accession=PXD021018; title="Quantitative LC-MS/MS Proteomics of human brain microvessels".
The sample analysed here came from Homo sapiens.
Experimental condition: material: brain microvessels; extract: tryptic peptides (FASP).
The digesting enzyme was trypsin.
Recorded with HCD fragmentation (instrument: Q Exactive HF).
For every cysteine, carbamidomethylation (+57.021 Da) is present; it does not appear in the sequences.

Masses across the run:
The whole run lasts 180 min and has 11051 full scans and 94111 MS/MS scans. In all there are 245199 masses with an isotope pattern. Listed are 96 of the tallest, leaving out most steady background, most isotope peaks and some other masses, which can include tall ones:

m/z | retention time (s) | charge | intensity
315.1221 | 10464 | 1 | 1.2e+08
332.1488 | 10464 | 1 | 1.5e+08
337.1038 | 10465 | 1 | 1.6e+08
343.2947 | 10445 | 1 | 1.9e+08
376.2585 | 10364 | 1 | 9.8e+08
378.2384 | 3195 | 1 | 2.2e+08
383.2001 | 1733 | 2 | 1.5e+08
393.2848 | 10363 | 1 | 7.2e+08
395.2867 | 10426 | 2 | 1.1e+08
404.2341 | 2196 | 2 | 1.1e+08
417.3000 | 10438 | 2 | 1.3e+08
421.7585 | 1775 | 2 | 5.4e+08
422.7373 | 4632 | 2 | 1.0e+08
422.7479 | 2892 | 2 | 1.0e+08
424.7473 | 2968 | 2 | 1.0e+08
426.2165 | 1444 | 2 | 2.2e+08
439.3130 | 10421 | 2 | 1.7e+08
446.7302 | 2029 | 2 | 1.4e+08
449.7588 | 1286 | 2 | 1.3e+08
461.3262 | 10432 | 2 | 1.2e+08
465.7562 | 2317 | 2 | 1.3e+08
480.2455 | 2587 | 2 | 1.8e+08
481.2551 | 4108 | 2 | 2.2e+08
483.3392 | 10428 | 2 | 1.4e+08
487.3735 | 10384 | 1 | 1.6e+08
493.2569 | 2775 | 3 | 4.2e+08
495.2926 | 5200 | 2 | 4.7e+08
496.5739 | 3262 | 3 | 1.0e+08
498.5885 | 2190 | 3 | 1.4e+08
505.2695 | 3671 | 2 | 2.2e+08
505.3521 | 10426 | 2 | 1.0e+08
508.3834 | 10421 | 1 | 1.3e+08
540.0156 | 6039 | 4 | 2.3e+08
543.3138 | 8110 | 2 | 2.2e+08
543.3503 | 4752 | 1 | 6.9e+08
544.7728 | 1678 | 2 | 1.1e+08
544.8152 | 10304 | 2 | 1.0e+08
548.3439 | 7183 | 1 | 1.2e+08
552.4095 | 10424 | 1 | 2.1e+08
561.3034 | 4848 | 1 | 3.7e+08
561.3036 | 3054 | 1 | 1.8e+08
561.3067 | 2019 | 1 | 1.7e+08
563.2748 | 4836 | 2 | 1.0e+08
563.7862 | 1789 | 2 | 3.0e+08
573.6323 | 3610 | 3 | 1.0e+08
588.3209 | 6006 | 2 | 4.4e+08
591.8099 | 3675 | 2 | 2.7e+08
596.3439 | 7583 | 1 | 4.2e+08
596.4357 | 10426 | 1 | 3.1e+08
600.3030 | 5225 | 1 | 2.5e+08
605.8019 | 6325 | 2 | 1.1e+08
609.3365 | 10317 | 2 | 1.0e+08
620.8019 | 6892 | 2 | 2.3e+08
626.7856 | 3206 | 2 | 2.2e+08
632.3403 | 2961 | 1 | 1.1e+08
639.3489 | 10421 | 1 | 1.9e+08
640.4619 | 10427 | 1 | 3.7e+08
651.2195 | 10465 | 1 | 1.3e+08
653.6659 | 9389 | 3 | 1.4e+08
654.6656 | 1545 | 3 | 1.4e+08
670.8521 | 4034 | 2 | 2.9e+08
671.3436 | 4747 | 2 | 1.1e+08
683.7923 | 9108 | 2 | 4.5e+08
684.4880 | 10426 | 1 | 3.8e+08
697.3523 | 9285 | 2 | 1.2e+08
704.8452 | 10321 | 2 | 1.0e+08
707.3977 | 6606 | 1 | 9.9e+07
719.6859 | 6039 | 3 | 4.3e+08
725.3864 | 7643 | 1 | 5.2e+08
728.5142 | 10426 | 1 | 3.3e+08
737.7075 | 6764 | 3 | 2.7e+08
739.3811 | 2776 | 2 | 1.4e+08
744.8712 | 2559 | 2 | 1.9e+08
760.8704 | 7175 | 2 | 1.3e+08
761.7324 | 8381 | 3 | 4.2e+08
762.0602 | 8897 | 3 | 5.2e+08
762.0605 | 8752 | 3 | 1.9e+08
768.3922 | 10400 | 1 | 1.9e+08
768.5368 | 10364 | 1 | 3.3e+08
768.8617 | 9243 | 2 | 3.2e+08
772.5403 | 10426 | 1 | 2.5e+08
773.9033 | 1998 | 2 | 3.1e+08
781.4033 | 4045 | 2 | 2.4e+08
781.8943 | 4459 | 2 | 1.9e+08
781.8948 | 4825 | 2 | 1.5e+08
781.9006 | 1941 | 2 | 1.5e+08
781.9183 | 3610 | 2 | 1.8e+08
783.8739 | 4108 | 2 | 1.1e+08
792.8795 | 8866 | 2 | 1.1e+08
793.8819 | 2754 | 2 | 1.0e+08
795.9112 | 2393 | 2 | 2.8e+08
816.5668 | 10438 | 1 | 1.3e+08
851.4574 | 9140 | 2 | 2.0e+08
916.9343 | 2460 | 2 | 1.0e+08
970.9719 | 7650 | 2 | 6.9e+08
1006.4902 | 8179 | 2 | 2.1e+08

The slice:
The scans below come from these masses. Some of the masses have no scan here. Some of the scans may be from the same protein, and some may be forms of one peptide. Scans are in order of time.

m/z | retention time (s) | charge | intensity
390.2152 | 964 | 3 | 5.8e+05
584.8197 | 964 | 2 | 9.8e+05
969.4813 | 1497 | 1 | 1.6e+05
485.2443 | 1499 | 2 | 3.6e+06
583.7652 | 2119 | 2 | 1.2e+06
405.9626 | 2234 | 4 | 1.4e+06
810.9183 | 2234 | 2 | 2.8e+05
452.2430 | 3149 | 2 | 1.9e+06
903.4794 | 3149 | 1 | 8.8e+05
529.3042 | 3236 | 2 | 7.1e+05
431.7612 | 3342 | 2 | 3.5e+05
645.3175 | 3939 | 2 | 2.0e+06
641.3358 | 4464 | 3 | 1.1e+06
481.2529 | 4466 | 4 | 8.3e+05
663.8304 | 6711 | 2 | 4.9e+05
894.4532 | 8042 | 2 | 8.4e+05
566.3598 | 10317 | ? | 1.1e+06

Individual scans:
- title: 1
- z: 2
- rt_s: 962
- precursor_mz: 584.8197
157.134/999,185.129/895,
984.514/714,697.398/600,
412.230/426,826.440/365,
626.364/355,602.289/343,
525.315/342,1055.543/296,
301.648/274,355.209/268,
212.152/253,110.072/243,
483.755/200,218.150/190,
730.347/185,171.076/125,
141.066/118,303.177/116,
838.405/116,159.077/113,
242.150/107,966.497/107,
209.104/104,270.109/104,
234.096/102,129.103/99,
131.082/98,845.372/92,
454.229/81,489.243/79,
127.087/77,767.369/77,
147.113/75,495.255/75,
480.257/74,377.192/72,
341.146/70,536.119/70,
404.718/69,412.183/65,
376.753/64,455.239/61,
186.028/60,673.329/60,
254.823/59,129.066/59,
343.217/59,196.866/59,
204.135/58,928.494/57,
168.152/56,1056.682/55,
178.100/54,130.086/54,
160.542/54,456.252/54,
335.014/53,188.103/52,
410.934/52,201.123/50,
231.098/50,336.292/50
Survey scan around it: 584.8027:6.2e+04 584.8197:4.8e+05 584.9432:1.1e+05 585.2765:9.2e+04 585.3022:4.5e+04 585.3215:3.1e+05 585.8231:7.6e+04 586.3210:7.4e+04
Match: LAGTEATLGHAK, probability 99%
From: Laminin subunit alpha-5 (LAMA5, O15230)
Fragment annotation: a2 at 157.134, b2 at 185.129, y10 at 984.514, y7 at 697.398, y4 at 412.230, y8 at 826.440, y6 at 626.364, y5 at 525.315, y11 at 1055.543, y3 at 355.209, immonium H at 110.072, y10-18^2 at 483.755, y2 at 218.150, int GT-18 at 141.066, int GT at 159.077, b3 at 242.150, y10-18 at 966.497, int HA at 209.104, y1-18 at 129.103, int GT-28 at 131.082, b5-18 at 454.229, y1 at 147.113, y8-18^2 at 404.718, y9-18^2 at 455.239, int AG at 129.066, y1-17 at 130.086, y2-17 at 201.123, int TE at 231.098

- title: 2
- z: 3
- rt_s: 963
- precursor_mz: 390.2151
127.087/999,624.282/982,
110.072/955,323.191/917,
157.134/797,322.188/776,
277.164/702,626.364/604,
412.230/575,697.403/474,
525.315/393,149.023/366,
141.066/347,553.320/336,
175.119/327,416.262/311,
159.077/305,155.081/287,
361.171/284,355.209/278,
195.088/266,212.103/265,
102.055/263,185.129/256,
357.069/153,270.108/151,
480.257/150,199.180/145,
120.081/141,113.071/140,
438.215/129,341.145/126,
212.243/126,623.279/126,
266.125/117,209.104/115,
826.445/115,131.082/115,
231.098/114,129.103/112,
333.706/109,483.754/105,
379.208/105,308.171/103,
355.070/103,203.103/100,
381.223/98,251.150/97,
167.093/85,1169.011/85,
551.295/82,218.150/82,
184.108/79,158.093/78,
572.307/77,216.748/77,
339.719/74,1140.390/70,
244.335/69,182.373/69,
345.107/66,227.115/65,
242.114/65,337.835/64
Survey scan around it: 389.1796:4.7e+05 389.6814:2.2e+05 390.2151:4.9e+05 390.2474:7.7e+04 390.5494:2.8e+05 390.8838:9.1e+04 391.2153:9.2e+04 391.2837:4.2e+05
Same neutral mass as scan 1, at another charge and at about the same time. The peaks in common include scan 1's b2, y2, y3, y4, y5, y6, y7 and y8.
Match: LAGTEATLGHAK, probability 99%
From: Laminin subunit alpha-5 (LAMA5, O15230)
Fragment annotation: immonium H at 110.072, a2 at 157.134, y6 at 626.364, y4 at 412.230, y7 at 697.403, y5 at 525.315, y3 at 355.209, immonium E at 102.055, b2 at 185.129, int GHA at 266.125, y8 at 826.445, y1-18 at 129.103, y10-18^2 at 483.754, int LGHA at 379.208, int LGH at 308.171, y2 at 218.150

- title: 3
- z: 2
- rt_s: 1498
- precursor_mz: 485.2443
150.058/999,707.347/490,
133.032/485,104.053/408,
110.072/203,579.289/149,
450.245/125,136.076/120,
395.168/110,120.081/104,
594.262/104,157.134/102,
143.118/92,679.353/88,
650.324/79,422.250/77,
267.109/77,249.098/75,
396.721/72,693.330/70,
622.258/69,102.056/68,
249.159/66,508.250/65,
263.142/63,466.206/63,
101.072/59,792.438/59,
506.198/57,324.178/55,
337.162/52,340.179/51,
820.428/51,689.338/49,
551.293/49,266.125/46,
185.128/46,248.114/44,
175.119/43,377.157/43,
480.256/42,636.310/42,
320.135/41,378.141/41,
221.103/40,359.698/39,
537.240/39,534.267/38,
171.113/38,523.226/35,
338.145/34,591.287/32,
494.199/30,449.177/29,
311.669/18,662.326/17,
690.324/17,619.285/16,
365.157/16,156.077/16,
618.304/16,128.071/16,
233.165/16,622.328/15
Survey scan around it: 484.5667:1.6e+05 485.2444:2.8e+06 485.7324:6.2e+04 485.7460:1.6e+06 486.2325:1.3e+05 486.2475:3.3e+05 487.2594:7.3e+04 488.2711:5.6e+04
Match: LAQHEAGLM, probability 99%
From: Laminin subunit alpha-5 (LAMA5, O15230)
Fragment annotation: y1 at 150.058, b7 at 707.347, immonium M at 104.053, immonium H at 110.072, b5 at 579.289, b4 at 450.245, int QHE at 395.168, a2 at 157.134, int GL-28 at 143.118, a7 at 679.353, b6 at 650.324, a4 at 422.250, int HE at 267.109, int HE-18 at 249.098, immonium E at 102.056, y2 at 263.142, int AQHE at 466.206, immonium Q at 101.072, a8 at 792.438, int AQH at 337.162, b8 at 820.428, b7-18 at 689.338, a5 at 551.293, int QH at 266.125, b2 at 185.128, int QHE-18 at 377.157, int HEA-18 at 320.135, int GL at 171.113, int HEA at 338.145, b7-17 at 690.324, a6 at 622.328

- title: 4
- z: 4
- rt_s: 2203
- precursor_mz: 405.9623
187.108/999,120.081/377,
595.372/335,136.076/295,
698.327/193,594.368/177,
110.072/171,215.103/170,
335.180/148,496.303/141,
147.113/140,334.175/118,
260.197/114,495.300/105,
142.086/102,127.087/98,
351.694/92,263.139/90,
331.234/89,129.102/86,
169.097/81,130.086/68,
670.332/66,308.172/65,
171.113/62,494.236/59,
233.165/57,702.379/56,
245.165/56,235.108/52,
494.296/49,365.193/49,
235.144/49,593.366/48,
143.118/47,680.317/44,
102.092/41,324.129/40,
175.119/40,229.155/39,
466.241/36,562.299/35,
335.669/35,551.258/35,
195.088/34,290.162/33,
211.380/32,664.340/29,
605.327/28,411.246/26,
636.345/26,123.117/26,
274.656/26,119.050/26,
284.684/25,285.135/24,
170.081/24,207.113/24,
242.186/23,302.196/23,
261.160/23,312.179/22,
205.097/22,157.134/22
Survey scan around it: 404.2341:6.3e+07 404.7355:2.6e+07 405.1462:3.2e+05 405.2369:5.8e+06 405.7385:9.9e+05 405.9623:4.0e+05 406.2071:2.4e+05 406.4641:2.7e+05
Match: FLEPAYPTPGHVHR, probability 85%
From: Laminin subunit alpha-5 (LAMA5, O15230)
Fragment annotation: immonium F at 120.081, immonium Y at 136.076, immonium H at 110.072, y6^2 at 351.694, a2 at 233.165, y6 at 702.379, y1 at 175.119, y5 at 605.327, y3 at 411.246, y4^2 at 274.656, b2 at 261.160, y2 at 312.179

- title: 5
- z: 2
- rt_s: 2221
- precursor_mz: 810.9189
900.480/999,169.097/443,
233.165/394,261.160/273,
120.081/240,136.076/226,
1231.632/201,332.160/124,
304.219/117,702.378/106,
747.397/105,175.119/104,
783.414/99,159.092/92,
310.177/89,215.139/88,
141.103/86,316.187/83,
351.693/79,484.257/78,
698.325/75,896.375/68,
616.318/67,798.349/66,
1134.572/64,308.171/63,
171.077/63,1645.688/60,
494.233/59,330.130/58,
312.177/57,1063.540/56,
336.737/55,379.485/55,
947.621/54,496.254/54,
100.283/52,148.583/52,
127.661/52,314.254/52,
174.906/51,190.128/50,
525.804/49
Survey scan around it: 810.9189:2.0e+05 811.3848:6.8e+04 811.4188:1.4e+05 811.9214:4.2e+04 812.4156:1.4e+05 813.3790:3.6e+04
The same neutral mass as scan 4, at another charge and at about the same time. Recurring here: that scan's b2, y1, y2 and y6.
Match: FLEPAYPTPGHVHR, probability 99%
From: Laminin subunit alpha-5 (LAMA5, O15230)
Fragment annotation: y8 at 900.480, int PA at 169.097, a2 at 233.165, b2 at 261.160, immonium F at 120.081, immonium Y at 136.076, y11 at 1231.632, int PAY at 332.160, y6 at 702.378, y1 at 175.119, int PA-28 at 141.103, y11^2 at 616.318, y10 at 1134.572, y2 at 312.177, y9 at 1063.540

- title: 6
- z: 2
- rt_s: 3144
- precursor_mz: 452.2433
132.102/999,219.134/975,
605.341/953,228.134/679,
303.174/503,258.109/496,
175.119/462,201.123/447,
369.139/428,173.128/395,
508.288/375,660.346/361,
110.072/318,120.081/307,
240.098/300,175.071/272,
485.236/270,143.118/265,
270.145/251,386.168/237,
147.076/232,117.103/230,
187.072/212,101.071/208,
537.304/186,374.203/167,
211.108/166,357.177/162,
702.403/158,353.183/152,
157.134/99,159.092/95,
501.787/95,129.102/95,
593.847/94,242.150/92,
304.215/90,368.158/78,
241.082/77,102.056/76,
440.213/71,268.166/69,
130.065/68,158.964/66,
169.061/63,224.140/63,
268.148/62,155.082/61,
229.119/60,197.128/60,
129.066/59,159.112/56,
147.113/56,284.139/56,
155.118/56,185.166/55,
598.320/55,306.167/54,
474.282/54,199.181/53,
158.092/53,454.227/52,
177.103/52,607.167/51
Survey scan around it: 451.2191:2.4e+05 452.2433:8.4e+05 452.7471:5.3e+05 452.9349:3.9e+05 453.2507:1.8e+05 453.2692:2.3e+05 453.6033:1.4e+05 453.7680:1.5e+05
Match: VQEQLSSL, probability 99%
From: Laminin subunit alpha-5 (LAMA5, O15230)
Fragment annotation: y1 at 132.102, y2 at 219.134, b2 at 228.134, y2-18 at 201.123, b4 at 485.236, int QEQ at 386.168, immonium Q at 101.071, b2-17 at 211.108, b3 at 357.177, int QEQ-18 at 368.158, immonium E at 102.056, b5 at 598.320, y3 at 306.167

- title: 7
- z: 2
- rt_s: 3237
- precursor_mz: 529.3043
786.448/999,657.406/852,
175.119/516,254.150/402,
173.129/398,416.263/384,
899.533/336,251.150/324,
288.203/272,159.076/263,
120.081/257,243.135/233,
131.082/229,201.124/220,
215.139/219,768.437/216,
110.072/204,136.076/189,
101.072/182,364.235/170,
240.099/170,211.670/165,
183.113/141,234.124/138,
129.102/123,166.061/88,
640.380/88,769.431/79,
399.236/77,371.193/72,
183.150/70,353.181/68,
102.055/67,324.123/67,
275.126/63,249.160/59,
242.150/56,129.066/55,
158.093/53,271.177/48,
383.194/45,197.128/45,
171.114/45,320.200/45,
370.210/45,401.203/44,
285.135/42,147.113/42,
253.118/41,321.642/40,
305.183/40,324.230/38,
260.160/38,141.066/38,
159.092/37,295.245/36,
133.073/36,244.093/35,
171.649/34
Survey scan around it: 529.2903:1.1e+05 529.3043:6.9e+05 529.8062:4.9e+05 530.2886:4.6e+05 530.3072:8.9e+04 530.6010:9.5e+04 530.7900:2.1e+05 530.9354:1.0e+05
Match: ASLEQLQIR, probability 99%
From: Laminin subunit alpha-5 (LAMA5, O15230)
Fragment annotation: y6 at 786.448, y5 at 657.406, y1 at 175.119, b3-18 at 254.150, int SL-28 at 173.129, y3 at 416.263, y7 at 899.533, y2 at 288.203, b2 at 159.076, int LE at 243.135, a2 at 131.082, int SL at 201.124, int LE-28 at 215.139, y6-18 at 768.437, immonium Q at 101.072, int SL-18 at 183.113, y5-17 at 640.380, y3-17 at 399.236, int LEQ at 371.193, int LEQ-18 at 353.181, immonium E at 102.055, int QL at 242.150, y1-17 at 158.093, y2-17 at 271.177, b4-18 at 383.194, int QLQ at 370.210, b4 at 401.203, b2-18 at 141.066

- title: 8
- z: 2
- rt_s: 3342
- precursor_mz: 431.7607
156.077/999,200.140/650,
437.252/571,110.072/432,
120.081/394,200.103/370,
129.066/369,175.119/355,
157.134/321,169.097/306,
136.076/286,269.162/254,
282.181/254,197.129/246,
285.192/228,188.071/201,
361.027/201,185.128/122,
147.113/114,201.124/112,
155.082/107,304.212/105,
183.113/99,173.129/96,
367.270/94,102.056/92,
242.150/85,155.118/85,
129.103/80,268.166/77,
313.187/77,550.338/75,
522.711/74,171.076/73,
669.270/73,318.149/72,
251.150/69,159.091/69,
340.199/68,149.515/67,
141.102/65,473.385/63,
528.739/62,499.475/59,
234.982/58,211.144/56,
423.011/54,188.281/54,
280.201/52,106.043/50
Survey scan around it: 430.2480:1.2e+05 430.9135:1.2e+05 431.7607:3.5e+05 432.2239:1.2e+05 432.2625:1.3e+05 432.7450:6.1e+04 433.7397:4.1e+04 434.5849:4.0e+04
Match: AGALLPAIH, probability 99%
From: Laminin subunit alpha-5 (LAMA5, O15230)
Fragment annotation: y1 at 156.077, y4 at 437.252, immonium H at 110.072, b3 at 200.103, b2 at 129.066, y2 at 269.162, int LPA at 282.181, a4 at 285.192, int GAL at 242.150, b4 at 313.187, y5 at 550.338, y2-18 at 251.150, y3 at 340.199

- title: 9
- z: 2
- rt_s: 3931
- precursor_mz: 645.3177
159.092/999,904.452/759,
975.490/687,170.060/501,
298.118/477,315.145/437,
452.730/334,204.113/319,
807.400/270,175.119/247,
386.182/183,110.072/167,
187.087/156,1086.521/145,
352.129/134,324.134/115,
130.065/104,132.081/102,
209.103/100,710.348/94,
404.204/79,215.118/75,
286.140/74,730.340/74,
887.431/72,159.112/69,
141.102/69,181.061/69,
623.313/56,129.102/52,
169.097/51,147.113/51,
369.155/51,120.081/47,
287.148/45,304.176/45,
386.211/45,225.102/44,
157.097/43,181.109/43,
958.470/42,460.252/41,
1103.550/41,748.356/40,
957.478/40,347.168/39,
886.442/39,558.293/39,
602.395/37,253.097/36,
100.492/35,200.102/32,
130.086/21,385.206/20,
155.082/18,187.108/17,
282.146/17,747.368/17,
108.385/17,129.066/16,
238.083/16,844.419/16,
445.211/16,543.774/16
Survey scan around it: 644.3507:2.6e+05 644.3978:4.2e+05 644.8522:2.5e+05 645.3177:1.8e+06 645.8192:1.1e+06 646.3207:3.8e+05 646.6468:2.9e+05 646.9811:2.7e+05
Match: WQAPPSYLGDR, probability 99%
From: Laminin subunit alpha-5 (LAMA5, O15230)
Fragment annotation: immonium W at 159.092, y8 at 904.452, y9 at 975.490, b2-17 at 298.118, b2 at 315.145, y8^2 at 452.730, y7 at 807.400, y1 at 175.119, b3 at 386.182, y10-17 at 1086.521, y6 at 710.348, y7^2 at 404.204, int LGD at 286.140, y8-17 at 887.431, int AP-28 at 141.102, y5 at 623.313, int AP at 169.097, b3-17 at 369.155, a2 at 287.148, y9-17 at 958.470, y4 at 460.252, y10 at 1103.550, y9-18 at 957.478, y3 at 347.168, y8-18 at 886.442, int PPSYL at 558.293, int QA at 200.102, int PPS at 282.146, int PPSY at 445.211

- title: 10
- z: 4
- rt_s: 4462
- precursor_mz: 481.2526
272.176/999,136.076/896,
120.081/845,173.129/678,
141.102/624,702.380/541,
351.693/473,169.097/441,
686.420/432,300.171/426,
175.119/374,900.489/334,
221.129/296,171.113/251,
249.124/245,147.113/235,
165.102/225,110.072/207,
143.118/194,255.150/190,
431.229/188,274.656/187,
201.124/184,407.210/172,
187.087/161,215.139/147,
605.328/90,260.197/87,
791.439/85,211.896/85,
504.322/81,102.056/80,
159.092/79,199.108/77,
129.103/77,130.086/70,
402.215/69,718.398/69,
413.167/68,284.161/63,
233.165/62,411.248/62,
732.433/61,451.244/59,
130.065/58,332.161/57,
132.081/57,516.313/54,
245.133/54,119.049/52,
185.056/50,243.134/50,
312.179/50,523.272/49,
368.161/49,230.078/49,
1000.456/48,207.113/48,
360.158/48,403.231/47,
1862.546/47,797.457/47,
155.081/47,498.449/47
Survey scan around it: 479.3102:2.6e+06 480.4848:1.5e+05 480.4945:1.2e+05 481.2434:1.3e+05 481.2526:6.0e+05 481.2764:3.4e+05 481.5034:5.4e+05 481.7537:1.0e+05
Against scan 5, the neutral mass is about 301.16 Da heavier. Recurring here: that scan's y1, y2, y6 and y8.
Match: SITFLEPAYPTPGHVHR, probability 99%
From: Laminin subunit alpha-5 (LAMA5, O15230)
Fragment annotation: immonium Y at 136.076, immonium F at 120.081, a2 at 173.129, int PA-28 at 141.102, y6 at 702.380, y6^2 at 351.693, int PA at 169.097, y1 at 175.119, y8 at 900.489, int TF-28 at 221.129, int PT-28 at 171.113, int TF at 249.124, immonium H at 110.072, b4-18 at 431.229, y4^2 at 274.656, b2 at 201.124, int IT at 215.139, y5 at 605.328, immonium E at 102.056, int PT at 199.108, y7^2 at 402.215, b3-18 at 284.161, y3 at 411.248, int PAY at 332.161, int LE at 243.134, y2 at 312.179, y9-18^2 at 523.272, int PG at 155.081

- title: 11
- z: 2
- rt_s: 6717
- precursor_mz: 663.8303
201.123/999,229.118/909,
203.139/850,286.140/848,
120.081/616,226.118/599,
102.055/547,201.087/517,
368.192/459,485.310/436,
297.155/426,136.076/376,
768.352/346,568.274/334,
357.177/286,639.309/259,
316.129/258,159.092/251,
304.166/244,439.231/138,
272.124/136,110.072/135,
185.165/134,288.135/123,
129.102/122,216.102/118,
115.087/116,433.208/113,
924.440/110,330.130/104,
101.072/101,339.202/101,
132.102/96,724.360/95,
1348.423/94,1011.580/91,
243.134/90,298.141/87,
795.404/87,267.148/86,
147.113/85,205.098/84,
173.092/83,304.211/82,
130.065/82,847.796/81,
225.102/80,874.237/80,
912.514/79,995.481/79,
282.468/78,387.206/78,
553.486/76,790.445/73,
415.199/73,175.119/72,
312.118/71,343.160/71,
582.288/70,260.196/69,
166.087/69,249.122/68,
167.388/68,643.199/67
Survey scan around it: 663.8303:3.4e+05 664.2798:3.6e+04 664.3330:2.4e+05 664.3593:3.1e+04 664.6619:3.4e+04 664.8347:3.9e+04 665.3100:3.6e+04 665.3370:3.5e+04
Match: DLGAPQAAAEAELA, probability 99%
From: Laminin subunit alpha-5 (LAMA5, O15230)
Fragment annotation: a2 at 201.123, b2 at 229.118, y2 at 203.139, b3 at 286.140, int GAP at 226.118, immonium E at 102.055, int APQA at 368.192, int APQ at 297.155, int PQAAAE at 568.274, b4 at 357.177, int PQAAA at 439.231, int AAE at 272.124, b10 at 924.440, int EAE at 330.130, immonium Q at 101.072, int LGAP at 339.202, b8 at 724.360, b9 at 795.404, b11 at 995.481, int EAE-18 at 312.118, int AAAE at 343.160, b6 at 582.288

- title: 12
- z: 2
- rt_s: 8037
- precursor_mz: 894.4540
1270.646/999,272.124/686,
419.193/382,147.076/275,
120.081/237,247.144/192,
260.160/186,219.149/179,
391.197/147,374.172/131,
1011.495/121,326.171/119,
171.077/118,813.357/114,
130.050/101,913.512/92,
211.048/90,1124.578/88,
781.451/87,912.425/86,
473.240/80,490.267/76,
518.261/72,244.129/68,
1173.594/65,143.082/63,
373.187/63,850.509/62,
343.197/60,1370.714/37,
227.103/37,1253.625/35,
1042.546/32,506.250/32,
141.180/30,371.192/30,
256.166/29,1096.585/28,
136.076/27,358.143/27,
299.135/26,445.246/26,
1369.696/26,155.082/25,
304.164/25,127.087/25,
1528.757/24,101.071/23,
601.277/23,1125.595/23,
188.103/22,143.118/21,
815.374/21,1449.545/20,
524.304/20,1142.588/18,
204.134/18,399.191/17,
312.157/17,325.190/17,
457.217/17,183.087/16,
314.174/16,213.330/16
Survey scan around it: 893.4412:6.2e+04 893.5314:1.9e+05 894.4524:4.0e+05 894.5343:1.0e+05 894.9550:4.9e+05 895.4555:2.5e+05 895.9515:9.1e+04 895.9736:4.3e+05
Match: GDVFVPMESRPDVVLQ, probability 99%
From: Laminin subunit alpha-5 (LAMA5, O15230)
Fragment annotation: y11 at 1270.646, b3 at 272.124, b4 at 419.193, y1 at 147.076, immonium F at 120.081, int VF at 247.144, y2 at 260.160, int VF-28 at 219.149, a4 at 391.197, y1-17 at 130.050, y8 at 913.512, a5 at 490.267, b5 at 518.261, a3 at 244.129, y10 at 1173.594, y11-17 at 1253.625, y9 at 1042.546, int PME at 358.143, b14 at 1528.757, immonium Q at 101.071, int PMESR at 601.277, int PDVVL at 524.304, int PDV at 312.157, int DVV at 314.174

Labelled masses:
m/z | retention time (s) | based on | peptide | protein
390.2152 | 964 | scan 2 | LAGTEATLGHAK | LAMA5
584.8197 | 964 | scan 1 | LAGTEATLGHAK | LAMA5
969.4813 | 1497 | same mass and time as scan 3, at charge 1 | LAQHEAGLM | LAMA5
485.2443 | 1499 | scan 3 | LAQHEAGLM | LAMA5
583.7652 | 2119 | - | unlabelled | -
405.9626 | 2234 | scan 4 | FLEPAYPTPGHVHR | LAMA5
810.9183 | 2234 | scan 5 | FLEPAYPTPGHVHR | LAMA5
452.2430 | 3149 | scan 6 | VQEQLSSL | LAMA5
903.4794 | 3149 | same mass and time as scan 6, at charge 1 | VQEQLSSL | LAMA5
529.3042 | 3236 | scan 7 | ASLEQLQIR | LAMA5
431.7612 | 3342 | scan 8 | AGALLPAIH | LAMA5
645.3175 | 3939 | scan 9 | WQAPPSYLGDR | LAMA5
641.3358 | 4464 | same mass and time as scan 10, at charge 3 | SITFLEPAYPTPGHVHR | LAMA5
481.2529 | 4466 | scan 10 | SITFLEPAYPTPGHVHR | LAMA5
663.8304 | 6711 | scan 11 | DLGAPQAAAEAELA | LAMA5
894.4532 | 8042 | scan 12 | GDVFVPMESRPDVVLQ | LAMA5
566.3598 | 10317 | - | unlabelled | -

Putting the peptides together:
- Scans 1, 2, 3, 4, 5, 6, 7, 8, 9, 10, 11 and 12: 10 peptides of Laminin subunit alpha-5 (LAMA5, O15230). These scans cover residues 1694-1704, 1723-1738, 1743-1759, 1788-1796, 2181-2189, 2265-2276, 2330-2343, 2352-2359 and 2374-2382 of its 3695 residues.